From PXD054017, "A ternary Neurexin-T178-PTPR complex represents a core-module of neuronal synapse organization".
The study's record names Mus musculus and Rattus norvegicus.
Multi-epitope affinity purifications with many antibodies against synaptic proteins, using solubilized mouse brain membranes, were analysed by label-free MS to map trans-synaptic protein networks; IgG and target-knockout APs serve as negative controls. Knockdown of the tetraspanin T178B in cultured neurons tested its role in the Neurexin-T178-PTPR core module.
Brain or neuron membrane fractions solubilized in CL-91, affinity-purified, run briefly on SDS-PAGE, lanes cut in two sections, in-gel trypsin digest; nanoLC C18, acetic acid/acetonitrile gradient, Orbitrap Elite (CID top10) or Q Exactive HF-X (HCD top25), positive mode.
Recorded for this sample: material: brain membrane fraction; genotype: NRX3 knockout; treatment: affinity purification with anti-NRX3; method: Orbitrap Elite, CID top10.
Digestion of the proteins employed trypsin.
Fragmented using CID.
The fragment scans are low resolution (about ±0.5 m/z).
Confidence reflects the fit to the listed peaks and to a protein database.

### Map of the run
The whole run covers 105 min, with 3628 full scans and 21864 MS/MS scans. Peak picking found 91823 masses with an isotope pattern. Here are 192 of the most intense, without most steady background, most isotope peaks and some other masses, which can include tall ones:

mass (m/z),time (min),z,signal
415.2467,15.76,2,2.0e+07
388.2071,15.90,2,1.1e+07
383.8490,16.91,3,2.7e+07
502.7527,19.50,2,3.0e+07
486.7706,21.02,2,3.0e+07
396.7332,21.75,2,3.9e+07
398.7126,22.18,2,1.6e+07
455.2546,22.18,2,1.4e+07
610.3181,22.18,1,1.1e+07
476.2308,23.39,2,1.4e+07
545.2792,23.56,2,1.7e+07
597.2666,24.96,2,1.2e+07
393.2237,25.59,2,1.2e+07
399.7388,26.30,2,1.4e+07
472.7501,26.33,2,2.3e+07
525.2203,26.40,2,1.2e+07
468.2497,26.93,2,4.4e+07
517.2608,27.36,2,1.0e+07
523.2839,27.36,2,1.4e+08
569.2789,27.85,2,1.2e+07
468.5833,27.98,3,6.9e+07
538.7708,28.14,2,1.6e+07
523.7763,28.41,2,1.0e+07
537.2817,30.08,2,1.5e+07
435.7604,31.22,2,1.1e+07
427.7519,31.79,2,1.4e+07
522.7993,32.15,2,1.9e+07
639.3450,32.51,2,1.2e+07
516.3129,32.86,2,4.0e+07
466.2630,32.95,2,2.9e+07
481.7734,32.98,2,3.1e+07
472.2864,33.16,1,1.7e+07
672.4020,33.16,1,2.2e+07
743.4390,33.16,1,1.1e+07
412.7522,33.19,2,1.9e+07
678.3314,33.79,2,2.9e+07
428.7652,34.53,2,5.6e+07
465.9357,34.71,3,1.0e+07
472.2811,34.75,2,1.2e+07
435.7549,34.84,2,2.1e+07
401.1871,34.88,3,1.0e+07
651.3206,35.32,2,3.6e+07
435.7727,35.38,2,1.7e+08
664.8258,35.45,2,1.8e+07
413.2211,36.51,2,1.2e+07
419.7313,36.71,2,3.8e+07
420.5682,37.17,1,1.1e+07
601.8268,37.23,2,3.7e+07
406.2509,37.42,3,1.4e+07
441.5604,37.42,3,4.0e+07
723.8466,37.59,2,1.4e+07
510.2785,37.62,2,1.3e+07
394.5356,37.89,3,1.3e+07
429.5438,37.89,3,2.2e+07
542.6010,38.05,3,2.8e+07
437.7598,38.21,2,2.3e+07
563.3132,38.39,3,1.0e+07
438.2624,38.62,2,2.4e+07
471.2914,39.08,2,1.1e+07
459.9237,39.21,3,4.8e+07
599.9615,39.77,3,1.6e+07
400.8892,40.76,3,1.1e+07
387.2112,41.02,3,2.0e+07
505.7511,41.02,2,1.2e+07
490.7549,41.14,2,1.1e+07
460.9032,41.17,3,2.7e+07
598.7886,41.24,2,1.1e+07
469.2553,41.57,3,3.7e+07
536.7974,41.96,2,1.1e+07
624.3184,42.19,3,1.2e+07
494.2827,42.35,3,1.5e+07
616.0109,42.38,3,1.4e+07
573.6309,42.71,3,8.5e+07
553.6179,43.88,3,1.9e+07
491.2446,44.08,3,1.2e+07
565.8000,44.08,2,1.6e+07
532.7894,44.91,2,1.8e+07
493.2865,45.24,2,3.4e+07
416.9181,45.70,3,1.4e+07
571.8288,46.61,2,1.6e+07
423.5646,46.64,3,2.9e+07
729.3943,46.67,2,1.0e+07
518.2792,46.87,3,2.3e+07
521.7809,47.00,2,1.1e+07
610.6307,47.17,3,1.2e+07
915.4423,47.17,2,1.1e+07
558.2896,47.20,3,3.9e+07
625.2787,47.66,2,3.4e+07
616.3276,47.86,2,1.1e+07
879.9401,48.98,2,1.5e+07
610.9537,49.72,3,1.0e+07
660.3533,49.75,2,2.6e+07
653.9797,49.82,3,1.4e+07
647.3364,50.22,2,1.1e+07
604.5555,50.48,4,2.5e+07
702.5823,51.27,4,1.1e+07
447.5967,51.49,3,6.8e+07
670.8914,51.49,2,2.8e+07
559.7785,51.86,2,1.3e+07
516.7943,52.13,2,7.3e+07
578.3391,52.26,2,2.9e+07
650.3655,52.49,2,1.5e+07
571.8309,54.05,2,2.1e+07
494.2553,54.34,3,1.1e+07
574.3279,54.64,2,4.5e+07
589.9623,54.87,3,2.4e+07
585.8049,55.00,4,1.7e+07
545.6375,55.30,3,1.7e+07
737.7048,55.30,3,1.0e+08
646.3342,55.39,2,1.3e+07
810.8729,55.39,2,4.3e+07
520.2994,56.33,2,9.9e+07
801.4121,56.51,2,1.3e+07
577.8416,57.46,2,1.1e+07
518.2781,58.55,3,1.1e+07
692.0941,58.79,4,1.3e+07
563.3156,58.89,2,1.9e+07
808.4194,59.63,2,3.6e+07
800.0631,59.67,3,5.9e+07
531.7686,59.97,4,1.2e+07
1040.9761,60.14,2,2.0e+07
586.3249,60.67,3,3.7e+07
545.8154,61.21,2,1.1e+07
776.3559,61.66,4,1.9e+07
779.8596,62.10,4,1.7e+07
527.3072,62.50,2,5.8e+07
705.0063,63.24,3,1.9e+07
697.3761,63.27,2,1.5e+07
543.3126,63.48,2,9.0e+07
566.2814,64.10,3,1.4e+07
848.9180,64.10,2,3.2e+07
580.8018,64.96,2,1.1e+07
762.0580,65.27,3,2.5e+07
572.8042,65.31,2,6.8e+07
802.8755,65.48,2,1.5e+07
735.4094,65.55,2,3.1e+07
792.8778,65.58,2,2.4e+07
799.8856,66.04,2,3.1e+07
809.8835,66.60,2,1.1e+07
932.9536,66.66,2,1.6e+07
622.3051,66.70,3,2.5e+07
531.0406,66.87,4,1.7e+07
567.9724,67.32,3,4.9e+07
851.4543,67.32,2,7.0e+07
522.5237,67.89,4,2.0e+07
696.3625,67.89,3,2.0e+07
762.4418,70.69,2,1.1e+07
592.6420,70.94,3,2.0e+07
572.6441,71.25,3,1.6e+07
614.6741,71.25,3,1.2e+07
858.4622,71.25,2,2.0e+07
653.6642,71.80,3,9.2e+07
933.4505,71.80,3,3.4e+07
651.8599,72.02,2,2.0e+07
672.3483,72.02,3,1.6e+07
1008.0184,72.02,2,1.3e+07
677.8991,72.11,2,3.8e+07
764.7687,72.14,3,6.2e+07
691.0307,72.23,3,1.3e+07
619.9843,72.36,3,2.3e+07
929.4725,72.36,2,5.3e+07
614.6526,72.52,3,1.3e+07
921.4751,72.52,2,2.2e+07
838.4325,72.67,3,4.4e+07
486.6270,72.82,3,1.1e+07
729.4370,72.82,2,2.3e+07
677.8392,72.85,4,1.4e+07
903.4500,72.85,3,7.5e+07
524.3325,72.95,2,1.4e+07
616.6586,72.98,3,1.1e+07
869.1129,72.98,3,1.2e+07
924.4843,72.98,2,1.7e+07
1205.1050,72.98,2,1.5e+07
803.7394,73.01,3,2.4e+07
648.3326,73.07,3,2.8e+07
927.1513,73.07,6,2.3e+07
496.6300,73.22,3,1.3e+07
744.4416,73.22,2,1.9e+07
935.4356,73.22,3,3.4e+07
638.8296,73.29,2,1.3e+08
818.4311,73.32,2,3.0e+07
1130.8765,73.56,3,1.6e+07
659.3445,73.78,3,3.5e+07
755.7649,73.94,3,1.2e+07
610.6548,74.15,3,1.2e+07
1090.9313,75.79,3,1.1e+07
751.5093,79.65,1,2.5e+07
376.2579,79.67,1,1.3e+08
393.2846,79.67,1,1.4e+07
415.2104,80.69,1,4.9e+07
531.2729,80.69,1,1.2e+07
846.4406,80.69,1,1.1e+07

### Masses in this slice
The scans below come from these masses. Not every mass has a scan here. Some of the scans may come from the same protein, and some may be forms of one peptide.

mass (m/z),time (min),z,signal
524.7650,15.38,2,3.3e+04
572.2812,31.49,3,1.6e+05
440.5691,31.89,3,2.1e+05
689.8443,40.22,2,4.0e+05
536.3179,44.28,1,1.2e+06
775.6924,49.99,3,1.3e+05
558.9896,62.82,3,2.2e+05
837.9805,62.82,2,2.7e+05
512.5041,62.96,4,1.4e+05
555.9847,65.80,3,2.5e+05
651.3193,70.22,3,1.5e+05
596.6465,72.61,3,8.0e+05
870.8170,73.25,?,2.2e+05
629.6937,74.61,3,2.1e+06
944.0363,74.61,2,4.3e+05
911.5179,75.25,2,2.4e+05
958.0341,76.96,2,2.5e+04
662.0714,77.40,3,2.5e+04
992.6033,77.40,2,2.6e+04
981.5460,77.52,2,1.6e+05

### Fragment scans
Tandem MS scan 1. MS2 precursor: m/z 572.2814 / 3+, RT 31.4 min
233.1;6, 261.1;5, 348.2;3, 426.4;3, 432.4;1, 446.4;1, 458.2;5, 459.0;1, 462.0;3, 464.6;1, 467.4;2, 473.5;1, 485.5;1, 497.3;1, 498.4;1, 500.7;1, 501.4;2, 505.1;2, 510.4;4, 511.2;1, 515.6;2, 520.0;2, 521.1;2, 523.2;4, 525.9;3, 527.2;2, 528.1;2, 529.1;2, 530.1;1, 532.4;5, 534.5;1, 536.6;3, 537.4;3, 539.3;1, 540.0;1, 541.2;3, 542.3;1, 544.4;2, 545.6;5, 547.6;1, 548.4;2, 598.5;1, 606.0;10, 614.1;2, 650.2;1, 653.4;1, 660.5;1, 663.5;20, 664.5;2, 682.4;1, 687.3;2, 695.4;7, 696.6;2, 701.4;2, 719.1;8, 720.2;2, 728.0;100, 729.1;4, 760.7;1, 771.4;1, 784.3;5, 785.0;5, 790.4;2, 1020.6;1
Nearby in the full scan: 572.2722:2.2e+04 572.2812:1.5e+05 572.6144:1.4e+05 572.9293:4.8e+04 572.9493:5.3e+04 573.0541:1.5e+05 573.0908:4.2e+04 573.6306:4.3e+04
Sequence: FLEN[Deamidated]C[Carbamidomethyl]QARPPPAGTR
Match confidence: 95%
Other possibilities: FLENC[Carbamidomethyl]Q[Deamidated]ARPPPAGTR - 5%
The peaks do not settle the modification site.
Fragment assignments under the best match: [(233.1, "a2"), (261.1, "b2"), (348.2, "y7²⁺"), (426.4, "y8²⁺"), (462.0, "y9²⁺"), (501.4, "y5"), (505.1, "b4"), (525.9, "y10²⁺"), (606.0, "y11²⁺"), (663.5, "y12²⁺"), (695.4, "y7"), (696.6, "y7 iso1"), (719.1, "y13-H2O²⁺"), (728.0, "y13²⁺"), (784.3, "y14²⁺")]

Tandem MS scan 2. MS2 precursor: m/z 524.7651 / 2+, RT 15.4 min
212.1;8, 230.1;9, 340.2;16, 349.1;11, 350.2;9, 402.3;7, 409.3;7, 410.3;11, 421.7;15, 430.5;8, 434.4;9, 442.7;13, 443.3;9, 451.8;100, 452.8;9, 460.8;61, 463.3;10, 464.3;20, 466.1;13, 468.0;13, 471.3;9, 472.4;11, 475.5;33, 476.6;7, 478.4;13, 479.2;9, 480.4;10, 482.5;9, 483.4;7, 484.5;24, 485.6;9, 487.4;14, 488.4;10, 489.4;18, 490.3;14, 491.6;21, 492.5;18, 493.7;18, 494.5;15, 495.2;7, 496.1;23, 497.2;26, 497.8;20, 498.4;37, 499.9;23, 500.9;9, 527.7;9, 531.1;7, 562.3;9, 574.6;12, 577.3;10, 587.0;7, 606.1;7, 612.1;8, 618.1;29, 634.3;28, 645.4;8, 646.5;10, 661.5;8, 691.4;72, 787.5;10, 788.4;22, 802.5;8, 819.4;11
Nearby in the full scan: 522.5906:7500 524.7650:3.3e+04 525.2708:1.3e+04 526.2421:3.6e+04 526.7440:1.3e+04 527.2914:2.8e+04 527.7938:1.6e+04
Sequence: GATQGGLDTTK
Match confidence: 99%
Other possibilities: none close
Fragment assignments: [(212.1, "b3-H2O"), (230.1, "b3"), (340.2, "b4-H2O"), (349.1, "y3"), (460.8, "y9²⁺"), (464.3, "y4"), (472.4, "b6"), (577.3, "y5"), (634.3, "y6"), (691.4, "y7"), (802.5, "y8-NH3"), (819.4, "y8")]

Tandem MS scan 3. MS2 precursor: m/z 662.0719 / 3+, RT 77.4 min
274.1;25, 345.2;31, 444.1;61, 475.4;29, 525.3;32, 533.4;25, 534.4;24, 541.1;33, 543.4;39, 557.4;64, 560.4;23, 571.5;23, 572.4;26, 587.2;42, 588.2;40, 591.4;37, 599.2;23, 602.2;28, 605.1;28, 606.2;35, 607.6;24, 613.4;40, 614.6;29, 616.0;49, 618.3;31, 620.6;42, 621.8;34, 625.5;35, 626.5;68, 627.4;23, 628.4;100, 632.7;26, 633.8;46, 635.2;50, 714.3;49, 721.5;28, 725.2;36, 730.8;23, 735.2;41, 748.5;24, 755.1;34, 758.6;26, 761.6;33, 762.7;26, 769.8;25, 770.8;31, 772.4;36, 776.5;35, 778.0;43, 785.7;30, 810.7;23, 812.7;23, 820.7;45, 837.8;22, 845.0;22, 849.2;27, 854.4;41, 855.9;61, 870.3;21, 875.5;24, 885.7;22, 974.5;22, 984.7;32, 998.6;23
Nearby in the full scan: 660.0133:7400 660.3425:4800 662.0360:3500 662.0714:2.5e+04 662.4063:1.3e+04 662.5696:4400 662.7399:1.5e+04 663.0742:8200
Sequence: STVAAIIFPVMILALVAVR
Match confidence: 99%
Other possibilities: none close
Fragment assignments: [(274.1, "y2"), (345.2, "y3"), (525.3, "b6-H2O"), (543.4, "b6"), (557.4, "y5"), (591.4, "y11²⁺"), (628.4, "y6"), (721.5, "y13²⁺"), (778.0, "y14²⁺"), (820.7, "b16²⁺"), (849.2, "y16²⁺"), (855.9, "b17²⁺")]

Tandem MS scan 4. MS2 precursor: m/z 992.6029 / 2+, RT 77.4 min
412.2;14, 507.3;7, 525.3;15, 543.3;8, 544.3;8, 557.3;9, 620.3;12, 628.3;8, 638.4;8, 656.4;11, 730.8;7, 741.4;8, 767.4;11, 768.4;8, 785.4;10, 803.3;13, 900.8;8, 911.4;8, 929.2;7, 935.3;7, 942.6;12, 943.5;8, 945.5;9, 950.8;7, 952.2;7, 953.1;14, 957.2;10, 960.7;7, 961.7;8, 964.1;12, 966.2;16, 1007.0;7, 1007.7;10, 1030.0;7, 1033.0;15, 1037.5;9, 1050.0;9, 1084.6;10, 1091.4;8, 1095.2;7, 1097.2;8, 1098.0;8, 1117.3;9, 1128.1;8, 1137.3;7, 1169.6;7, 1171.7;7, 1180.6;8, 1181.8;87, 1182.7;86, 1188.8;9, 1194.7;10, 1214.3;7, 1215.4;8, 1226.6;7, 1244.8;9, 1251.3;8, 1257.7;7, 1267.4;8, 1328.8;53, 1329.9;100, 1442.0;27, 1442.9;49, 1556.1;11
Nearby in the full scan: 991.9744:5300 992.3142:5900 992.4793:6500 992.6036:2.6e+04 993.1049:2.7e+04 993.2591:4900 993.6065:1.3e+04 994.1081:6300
Sequence: STVAAIIFPVMILALVAVR
Match confidence: 90%
Other possibilities: none close
Fragment assignments: [(412.2, "b5-H2O"), (525.3, "b6-H2O"), (543.3, "b6"), (557.3, "y5"), (638.4, "b7-H2O"), (656.4, "b7"), (741.4, "y7"), (785.4, "b8-H2O"), (803.3, "b8"), (1084.6, "y10"), (1181.8, "y11"), (1328.8, "y12"), (1442.0, "y13")]

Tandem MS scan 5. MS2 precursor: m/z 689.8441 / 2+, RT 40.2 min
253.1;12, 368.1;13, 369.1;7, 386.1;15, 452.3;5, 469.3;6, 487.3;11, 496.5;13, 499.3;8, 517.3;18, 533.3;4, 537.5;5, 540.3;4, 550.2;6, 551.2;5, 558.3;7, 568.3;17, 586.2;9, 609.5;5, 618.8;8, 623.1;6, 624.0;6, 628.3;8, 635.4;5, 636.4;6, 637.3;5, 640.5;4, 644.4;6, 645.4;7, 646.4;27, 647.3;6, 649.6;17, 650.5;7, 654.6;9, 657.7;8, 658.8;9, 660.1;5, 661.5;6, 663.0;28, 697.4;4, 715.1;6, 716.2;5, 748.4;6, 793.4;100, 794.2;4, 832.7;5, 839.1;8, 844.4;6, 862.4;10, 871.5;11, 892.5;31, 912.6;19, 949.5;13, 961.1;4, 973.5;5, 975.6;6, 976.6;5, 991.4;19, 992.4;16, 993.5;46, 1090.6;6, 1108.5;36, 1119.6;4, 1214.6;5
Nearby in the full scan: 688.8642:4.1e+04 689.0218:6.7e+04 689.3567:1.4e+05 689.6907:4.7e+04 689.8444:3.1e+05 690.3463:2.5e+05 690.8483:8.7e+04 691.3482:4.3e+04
Sequence: [Formyl]-NKDTVFEEQIK
Match confidence: 85%
Other possibilities: something else - 15%
Fragment assignments: [(253.1, "b2-H2O"), (368.1, "b3-H2O"), (386.1, "b3"), (469.3, "b4-H2O"), (487.3, "b4"), (499.3, "y4-H2O"), (517.3, "y4"), (558.3, "a5"), (568.3, "b5-H2O"), (586.2, "b5"), (618.8, "y10²⁺"), (628.3, "y5-H2O"), (646.4, "y5"), (647.3, "y5 iso1"), (793.4, "y6"), (794.2, "y6 iso1"), (844.4, "b7-H2O"), (862.4, "b7"), (892.5, "y7"), (973.5, "b8-H2O"), (975.6, "y8-H2O"), (991.4, "b8"), (993.5, "y8"), (1090.6, "y9-H2O"), (1108.5, "y9"), (1119.6, "b9"), (1214.6, "b10-H2O")]

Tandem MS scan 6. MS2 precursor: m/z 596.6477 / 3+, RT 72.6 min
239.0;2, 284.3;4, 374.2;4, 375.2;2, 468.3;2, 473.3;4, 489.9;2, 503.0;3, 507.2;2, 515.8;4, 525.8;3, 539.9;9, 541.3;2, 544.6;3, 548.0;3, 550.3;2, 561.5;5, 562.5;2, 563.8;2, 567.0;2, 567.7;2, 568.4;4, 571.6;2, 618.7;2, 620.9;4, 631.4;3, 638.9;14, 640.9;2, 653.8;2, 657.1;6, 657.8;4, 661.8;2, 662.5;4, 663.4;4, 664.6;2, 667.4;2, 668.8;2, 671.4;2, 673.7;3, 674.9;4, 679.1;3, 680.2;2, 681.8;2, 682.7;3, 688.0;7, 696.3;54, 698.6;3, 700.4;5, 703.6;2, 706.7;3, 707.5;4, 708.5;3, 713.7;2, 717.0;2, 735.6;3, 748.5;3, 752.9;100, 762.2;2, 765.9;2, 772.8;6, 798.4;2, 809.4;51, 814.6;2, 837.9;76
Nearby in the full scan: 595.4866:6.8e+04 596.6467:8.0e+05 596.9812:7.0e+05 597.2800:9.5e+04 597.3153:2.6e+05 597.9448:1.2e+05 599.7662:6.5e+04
Sequence: LGILDLLDEE[Methyl]C[Carbamidomethyl]KMPK
Match confidence: 40%
Other possibilities: LGILDLLDE[Methyl]EC[Carbamidomethyl]KMPK - 40%; LGILDLLD[Methyl]EEC[Carbamidomethyl]KMPK - 10%; something else - 10%
The peaks do not settle the modification site.
Fragment assignments under the best match: [(284.3, "b3"), (539.9, "y13³⁺"), (638.9, "y10²⁺"), (663.4, "y5"), (664.6, "y5 iso1"), (696.3, "y11²⁺"), (752.9, "y12²⁺"), (809.4, "y13²⁺"), (837.9, "y14²⁺")]

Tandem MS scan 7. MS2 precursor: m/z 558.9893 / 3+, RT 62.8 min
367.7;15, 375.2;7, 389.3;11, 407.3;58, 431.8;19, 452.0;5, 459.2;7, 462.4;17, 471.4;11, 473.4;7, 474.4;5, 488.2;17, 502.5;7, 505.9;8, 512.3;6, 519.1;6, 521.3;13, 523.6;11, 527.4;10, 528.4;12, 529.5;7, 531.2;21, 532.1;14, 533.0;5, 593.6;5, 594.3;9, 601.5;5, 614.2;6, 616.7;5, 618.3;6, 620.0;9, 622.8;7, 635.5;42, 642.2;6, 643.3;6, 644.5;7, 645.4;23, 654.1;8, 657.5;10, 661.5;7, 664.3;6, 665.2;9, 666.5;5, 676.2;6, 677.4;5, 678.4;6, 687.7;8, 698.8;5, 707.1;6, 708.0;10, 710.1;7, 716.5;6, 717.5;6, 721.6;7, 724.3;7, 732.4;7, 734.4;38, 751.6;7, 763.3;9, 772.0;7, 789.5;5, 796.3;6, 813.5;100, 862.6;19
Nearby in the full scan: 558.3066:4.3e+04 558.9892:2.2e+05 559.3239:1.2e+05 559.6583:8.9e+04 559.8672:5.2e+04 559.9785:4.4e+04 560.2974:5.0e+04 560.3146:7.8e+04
Sequence: FLQVFVQPANVAITK
Match confidence: 99%
Other possibilities: none close
Fragment assignments: [(389.3, "b3"), (407.3, "y8²⁺"), (431.8, "b7²⁺"), (488.2, "b4"), (521.3, "y10²⁺"), (531.2, "y5"), (594.3, "y11²⁺"), (635.5, "b5"), (645.4, "y6"), (708.0, "y13²⁺"), (734.4, "b6"), (813.5, "y8"), (862.6, "b7")]

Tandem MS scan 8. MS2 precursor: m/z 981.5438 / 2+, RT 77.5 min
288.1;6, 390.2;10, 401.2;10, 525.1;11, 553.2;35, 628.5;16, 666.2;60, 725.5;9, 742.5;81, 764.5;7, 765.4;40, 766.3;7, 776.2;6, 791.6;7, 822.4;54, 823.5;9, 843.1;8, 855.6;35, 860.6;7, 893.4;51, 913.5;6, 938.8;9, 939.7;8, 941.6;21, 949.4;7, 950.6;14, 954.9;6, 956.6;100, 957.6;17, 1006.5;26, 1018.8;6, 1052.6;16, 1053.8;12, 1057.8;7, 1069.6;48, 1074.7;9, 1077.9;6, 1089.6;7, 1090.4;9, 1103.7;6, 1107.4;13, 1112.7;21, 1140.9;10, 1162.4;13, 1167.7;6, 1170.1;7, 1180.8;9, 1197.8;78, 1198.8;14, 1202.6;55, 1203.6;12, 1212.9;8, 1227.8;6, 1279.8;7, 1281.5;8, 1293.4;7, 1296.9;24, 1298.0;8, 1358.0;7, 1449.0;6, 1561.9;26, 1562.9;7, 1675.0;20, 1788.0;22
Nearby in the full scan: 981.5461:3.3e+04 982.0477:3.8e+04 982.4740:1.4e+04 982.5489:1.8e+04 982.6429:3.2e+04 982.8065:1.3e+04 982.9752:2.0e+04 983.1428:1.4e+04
Sequence: [Gln->pyro-Glu]-QMFYIVGAITLNNLLLR
Match confidence: 99%
Other possibilities: none close
Fragment assignments: [(390.2, "b3"), (401.2, "y3"), (553.2, "b4"), (628.5, "y5"), (666.2, "b5"), (725.5, "y6-NH3"), (742.5, "y6"), (765.4, "b6"), (766.3, "b6 iso1"), (822.4, "b7"), (823.5, "b7 iso1"), (855.6, "y7"), (860.6, "y15²⁺"), (893.4, "b8"), (956.6, "y8"), (957.6, "y8 iso1"), (1006.5, "b9"), (1052.6, "y9-NH3"), (1053.8, "y9-NH3 iso1"), (1069.6, "y9"), (1089.6, "b10-H2O"), (1140.9, "y10"), (1180.8, "y11-NH3"), (1197.8, "y11"), (1198.8, "y11 iso1"), (1202.6, "b11-H2O"), (1279.8, "y12-NH3"), (1296.9, "y12"), (1298.0, "y12 iso1"), (1561.9, "b14"), (1562.9, "b14 iso1"), (1675.0, "b15"), (1788.0, "b16")]

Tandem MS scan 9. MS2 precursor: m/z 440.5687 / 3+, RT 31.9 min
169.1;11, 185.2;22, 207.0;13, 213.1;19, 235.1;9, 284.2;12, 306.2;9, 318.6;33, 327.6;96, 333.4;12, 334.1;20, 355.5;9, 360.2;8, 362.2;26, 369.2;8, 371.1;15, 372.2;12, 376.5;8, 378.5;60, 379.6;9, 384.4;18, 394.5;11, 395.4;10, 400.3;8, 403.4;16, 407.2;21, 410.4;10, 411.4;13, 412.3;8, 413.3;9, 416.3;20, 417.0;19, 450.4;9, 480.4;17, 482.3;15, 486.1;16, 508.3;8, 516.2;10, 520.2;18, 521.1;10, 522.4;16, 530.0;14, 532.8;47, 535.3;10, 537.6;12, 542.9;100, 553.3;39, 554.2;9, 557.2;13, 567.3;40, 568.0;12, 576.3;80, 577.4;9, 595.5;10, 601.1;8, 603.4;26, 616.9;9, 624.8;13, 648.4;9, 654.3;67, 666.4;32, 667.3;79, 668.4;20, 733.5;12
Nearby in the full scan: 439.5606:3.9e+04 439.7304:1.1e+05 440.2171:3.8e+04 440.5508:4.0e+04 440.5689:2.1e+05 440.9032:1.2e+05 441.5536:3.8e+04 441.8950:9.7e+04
Sequence: APSPSLLPASDHK
Match confidence: 99%
Other possibilities: none close
Fragment assignments: [(169.1, "b2"), (284.2, "y2"), (327.6, "y6²⁺"), (384.4, "y7²⁺"), (486.1, "y4"), (532.8, "y10²⁺"), (553.3, "b6"), (554.2, "b6 iso1"), (557.2, "y5"), (576.3, "y11²⁺"), (624.8, "y12²⁺"), (654.3, "y6"), (666.4, "b7")]

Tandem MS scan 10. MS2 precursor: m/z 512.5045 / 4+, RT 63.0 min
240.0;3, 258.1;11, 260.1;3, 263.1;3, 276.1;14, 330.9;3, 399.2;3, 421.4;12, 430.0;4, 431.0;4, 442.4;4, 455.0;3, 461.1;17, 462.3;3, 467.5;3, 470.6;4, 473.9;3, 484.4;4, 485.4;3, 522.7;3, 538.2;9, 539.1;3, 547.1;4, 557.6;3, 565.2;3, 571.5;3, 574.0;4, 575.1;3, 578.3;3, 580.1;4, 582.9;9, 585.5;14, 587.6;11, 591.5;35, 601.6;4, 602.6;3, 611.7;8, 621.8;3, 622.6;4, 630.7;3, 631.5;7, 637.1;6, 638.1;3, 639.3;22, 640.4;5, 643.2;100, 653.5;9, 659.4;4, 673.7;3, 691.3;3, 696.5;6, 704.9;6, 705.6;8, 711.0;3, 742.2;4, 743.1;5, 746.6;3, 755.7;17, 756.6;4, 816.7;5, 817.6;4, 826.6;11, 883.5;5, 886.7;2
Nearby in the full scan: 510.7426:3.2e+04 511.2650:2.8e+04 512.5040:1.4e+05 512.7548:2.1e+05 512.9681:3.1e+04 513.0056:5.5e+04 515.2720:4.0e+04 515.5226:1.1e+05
Sequence: C[Propionamide]IKPNDFKFPFTFDEK
Match confidence: 70%
Other possibilities: something else - 30%
Fragment assignments: [(258.1, "y2-H2O"), (260.1, "a2"), (276.1, "y2"), (421.4, "b10³⁺"), (538.2, "y4"), (539.1, "y4 iso1"), (582.9, "b9²⁺"), (587.6, "y14³⁺"), (591.5, "b14³⁺"), (639.3, "y5"), (640.4, "y5 iso1"), (653.5, "y10²⁺"), (755.7, "b12²⁺"), (883.5, "y7")]

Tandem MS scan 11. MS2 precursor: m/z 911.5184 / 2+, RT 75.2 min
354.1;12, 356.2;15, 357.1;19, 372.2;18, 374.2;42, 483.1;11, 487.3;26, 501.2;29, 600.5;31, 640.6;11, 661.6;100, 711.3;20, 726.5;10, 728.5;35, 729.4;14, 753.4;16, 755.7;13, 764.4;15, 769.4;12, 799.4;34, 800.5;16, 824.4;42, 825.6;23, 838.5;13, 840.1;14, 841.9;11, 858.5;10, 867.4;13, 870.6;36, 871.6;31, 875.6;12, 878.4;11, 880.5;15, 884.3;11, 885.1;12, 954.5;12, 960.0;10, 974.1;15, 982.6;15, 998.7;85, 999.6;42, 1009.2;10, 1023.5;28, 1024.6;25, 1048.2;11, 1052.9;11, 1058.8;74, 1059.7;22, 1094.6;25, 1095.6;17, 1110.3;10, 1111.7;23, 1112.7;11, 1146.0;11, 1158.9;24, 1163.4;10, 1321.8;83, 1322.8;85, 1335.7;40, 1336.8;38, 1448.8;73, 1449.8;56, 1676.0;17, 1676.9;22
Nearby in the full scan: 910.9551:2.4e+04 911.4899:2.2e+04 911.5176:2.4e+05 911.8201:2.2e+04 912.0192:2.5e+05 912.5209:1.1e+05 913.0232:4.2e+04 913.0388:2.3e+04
Sequence: [Formyl]-ETLEPLIQAAQLLQVK
Match confidence: 85%
Other possibilities: ET[Formyl]LEPLIQAAQLLQVK - 5%
The peaks do not settle the modification site.
Fragment assignments under the best match: [(354.1, "b3-H2O"), (356.2, "y3-H2O"), (357.1, "y3-NH3"), (372.2, "b3"), (374.2, "y3"), (483.1, "b4-H2O"), (487.3, "y4"), (501.2, "b4"), (600.5, "y5"), (661.6, "y12²⁺"), (711.3, "b6"), (728.5, "y6"), (729.4, "y6 iso1"), (799.4, "y7"), (800.5, "y7 iso1"), (824.4, "b7"), (825.6, "b7 iso1"), (870.6, "y8"), (998.7, "y9"), (999.6, "y9 iso1"), (1023.5, "b9"), (1094.6, "b10"), (1095.6, "b10 iso1"), (1111.7, "y10"), (1112.7, "y10 iso1"), (1321.8, "y12"), (1322.8, "y12 iso1"), (1335.7, "b12"), (1336.8, "b12 iso1"), (1448.8, "b13"), (1449.8, "b13 iso1"), (1676.0, "b15"), (1676.9, "b15 iso1")]

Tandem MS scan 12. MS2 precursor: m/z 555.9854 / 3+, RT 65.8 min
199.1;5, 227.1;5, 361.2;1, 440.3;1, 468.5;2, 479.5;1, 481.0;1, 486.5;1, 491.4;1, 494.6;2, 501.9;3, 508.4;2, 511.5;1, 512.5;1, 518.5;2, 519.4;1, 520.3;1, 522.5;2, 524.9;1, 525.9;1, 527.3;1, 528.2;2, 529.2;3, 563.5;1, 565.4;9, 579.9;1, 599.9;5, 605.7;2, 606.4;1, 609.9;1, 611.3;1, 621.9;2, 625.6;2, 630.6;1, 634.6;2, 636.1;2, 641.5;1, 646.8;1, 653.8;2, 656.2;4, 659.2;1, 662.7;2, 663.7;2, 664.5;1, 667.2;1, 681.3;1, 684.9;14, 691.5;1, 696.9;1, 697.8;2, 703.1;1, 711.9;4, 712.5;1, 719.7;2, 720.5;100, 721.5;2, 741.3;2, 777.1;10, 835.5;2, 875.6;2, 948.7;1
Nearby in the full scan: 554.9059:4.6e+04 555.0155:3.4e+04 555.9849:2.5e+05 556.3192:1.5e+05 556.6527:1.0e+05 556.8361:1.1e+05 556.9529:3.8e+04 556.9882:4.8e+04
Sequence: ILAGILHLGNVGFAS[Formyl]R
Match confidence: 85%
Other possibilities: something else - 15%
Fragment assignments: [(199.1, "a2"), (227.1, "b2"), (501.9, "b10²⁺"), (518.5, "y15³⁺"), (565.4, "y5"), (599.9, "y11²⁺"), (656.2, "y12²⁺"), (684.9, "y13²⁺"), (720.5, "y14²⁺"), (777.1, "y15²⁺"), (835.5, "y8")]

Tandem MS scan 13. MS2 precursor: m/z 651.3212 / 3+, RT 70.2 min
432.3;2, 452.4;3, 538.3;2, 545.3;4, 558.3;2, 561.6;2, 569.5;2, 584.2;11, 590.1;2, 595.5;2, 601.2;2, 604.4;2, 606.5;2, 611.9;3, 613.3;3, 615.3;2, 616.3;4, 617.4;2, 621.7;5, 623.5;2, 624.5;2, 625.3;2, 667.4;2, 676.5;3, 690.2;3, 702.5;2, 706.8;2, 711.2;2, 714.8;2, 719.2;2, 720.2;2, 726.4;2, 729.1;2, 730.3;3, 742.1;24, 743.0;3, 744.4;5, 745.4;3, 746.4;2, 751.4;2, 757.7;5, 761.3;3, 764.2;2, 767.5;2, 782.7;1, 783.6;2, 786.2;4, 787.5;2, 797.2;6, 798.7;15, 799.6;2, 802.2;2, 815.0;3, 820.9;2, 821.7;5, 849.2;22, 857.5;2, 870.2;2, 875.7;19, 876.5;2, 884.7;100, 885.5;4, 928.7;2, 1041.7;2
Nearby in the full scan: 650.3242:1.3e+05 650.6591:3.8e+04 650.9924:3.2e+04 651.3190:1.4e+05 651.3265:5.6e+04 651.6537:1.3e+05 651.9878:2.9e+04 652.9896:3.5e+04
Sequence: AIATLMS[Formyl]DEVFHDIAYK
Match confidence: 85%
Other possibilities: something else - 15%
Fragment assignments: [(452.4, "b5-H2O"), (584.2, "y15-H2O³⁺ or b6-NH3"), (601.2, "b6"), (676.5, "y11²⁺"), (742.1, "y12²⁺"), (798.7, "y13²⁺"), (849.2, "y14²⁺"), (884.7, "y15²⁺")]

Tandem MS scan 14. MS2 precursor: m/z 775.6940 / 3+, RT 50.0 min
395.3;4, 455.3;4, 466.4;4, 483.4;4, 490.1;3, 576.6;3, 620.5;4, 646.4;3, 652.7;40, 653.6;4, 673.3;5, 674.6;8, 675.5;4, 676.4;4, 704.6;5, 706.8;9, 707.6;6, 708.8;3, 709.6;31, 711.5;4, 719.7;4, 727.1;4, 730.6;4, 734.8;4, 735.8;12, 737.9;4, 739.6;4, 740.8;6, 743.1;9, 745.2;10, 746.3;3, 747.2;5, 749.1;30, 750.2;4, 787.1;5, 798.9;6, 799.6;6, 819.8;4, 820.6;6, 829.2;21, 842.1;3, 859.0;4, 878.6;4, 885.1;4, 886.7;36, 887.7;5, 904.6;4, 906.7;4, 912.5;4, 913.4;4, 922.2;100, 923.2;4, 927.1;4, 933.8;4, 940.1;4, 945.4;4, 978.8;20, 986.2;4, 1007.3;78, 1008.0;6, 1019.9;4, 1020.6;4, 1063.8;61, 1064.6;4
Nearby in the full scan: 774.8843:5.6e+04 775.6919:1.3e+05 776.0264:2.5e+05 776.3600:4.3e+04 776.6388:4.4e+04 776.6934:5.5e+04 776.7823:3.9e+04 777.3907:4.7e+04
Sequence: AQLGIADEN[Deamidated]GWQEIHQAC[Carbamidomethyl]QR
Match confidence: 90%
Other possibilities: none close
Fragment assignments: [(483.4, "b5"), (706.8, "y11²⁺"), (709.6, "y18³⁺"), (799.6, "y6"), (829.2, "y13²⁺"), (886.7, "y14²⁺"), (912.5, "y7"), (922.2, "y15²⁺"), (978.8, "y16²⁺"), (1007.3, "y17²⁺"), (1063.8, "y18²⁺")]

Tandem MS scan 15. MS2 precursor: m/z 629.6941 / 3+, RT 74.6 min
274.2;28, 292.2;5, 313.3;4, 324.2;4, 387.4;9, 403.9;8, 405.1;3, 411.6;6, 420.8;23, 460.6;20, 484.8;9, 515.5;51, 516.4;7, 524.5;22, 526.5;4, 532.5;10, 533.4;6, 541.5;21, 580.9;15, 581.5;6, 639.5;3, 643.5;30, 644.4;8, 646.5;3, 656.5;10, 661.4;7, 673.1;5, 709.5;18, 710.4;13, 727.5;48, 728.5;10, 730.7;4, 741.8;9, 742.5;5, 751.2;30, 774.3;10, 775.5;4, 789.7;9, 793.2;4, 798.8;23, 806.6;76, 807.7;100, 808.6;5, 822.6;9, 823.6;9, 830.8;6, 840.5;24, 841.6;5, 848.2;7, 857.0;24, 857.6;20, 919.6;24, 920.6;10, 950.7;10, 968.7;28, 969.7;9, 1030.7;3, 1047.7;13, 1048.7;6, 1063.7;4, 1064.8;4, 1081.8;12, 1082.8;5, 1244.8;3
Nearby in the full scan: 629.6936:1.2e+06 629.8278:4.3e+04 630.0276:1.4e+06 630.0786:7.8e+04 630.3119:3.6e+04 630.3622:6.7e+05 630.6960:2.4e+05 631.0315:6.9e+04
Sequence: QVLSDLAIQIYQQLVR
Match confidence: 99%
Other possibilities: none close
Fragment assignments: [(274.2, "y2"), (387.4, "y3"), (403.9, "y6²⁺"), (420.8, "b8²⁺"), (460.6, "y7²⁺"), (484.8, "b9²⁺"), (515.5, "y4"), (516.4, "y4 iso1"), (524.5, "y8²⁺"), (532.5, "b10-H2O²⁺"), (541.5, "b10²⁺"), (580.9, "y9²⁺"), (639.5, "b6-NH3"), (643.5, "y5"), (644.4, "y5 iso1"), (656.5, "b6"), (673.1, "y11²⁺"), (709.5, "b7-H2O"), (727.5, "b7"), (728.5, "b7 iso1"), (730.7, "y12²⁺"), (751.2, "b13²⁺"), (774.3, "y13²⁺"), (798.8, "b14-H2O²⁺"), (806.6, "y6"), (807.7, "b14²⁺"), (822.6, "b8-H2O"), (830.8, "y14²⁺"), (840.5, "b8"), (841.6, "b8 iso1"), (848.2, "b15-H2O²⁺"), (857.0, "b15²⁺"), (919.6, "y7"), (920.6, "y7 iso1"), (950.7, "b9-H2O"), (968.7, "b9"), (969.7, "b9 iso1"), (1030.7, "y8-NH3"), (1047.7, "y8"), (1048.7, "y8 iso1"), (1063.7, "b10-H2O"), (1081.8, "b10"), (1082.8, "b10 iso1"), (1244.8, "b11")]

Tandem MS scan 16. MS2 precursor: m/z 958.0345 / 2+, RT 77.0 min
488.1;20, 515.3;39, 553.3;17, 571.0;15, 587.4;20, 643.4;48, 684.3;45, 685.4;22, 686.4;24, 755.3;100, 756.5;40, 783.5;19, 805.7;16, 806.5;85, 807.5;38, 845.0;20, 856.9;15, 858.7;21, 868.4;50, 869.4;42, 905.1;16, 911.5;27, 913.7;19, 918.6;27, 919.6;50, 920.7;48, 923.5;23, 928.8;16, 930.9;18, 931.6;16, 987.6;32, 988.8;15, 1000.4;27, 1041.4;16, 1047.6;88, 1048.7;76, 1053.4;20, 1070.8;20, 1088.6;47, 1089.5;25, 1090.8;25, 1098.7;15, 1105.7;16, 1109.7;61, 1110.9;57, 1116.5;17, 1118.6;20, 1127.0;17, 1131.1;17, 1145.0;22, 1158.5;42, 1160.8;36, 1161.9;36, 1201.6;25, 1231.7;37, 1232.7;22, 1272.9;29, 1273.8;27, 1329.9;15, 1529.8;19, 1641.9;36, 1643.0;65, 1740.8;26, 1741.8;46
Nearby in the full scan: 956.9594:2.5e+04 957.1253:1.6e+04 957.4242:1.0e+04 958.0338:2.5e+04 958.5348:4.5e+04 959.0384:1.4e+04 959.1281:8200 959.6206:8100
Against scan 15, the neutral mass is about 27.99 Da heavier. The peaks in common include scan 15's y4, y5, y6, y7 and y8. Moved by the same mass: scan 15's b6 to 684.3, b7 to 755.3, b8 to 868.4, b10 to 1109.7.
Sequence: [Formyl]-QVLSDLAIQIYQQLVR
Match confidence: 90%
Other possibilities: none close
Fragment assignments: [(515.3, "y4"), (553.3, "b5-H2O"), (643.4, "y5"), (684.3, "b6"), (685.4, "b6 iso1"), (755.3, "b7"), (756.5, "b7 iso1"), (806.5, "y6"), (807.5, "y6 iso1"), (868.4, "b8"), (919.6, "y7"), (1047.6, "y8"), (1109.7, "b10"), (1160.8, "y9"), (1231.7, "y10"), (1232.7, "y10 iso1"), (1529.8, "y13-NH3"), (1641.9, "b14")]

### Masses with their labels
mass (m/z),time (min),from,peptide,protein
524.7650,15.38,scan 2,GATQGGLDTTK,Plin4
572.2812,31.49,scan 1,FLEN[Deamidated]C[Carbamidomethyl]QARPPPAGTR (site uncertain),Shank1
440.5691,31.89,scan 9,APSPSLLPASDHK,Shank1
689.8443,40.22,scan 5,[Formyl]-NKDTVFEEQIK,Myo5a
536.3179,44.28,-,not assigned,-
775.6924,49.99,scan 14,AQLGIADEN[Deamidated]GWQEIHQAC[Carbamidomethyl]QR,Shank1
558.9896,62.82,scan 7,FLQVFVQPANVAITK,Arhgap39
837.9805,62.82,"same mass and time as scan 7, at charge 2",FLQVFVQPANVAITK,Arhgap39
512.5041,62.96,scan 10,C[Propionamide]IKPNDFKFPFTFDEK (uncertain),"Myo5a, if the peptide is right"
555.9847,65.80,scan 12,ILAGILHLGNVGFAS[Formyl]R,Myo5a
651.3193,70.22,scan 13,AIATLMS[Formyl]DEVFHDIAYK,Slc4a4
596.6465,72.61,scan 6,LGILDLLDEE[Methyl]C[Carbamidomethyl]KMPK (site uncertain),Myo5a
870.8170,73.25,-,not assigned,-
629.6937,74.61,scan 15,QVLSDLAIQIYQQLVR,Myo5a
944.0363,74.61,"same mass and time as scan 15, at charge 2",QVLSDLAIQIYQQLVR,Myo5a
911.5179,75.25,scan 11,[Formyl]-ETLEPLIQAAQLLQVK (site uncertain),Myo5a
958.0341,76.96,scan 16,[Formyl]-QVLSDLAIQIYQQLVR,Myo5a
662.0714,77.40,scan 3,STVAAIIFPVMILALVAVR,Slc4a4
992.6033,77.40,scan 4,STVAAIIFPVMILALVAVR,Slc4a4
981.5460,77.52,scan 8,[Gln->pyro-Glu]-QMFYIVGAITLNNLLLR,Myo5a

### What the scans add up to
- Scans 1, 9 and 14: 3 peptides of SH3 and multiple ankyrin repeat domains protein 1 (Shank1, D3YZU1, Mus musculus). These scans cover residues 305-324, 1500-1514 and 2004-2016 of its 2167 residues.
- Scans 3, 4 and 13: 2 peptides of Electrogenic sodium bicarbonate cotransporter 1 (Slc4a4, O88343, Mus musculus). These scans cover residues 343-359 and 969-987 of its 1079 residues.
- Scans 5, 6, 8, 11, 12, 15 and 16: 6 peptides of Unconventional myosin-Va (Myo5a, Q99104, Mus musculus). These scans cover residues 328-343, 503-517, 568-578, 1598-1613, 1689-1705 and 1740-1755 of its 1853 residues. Scan 10 may belong here too.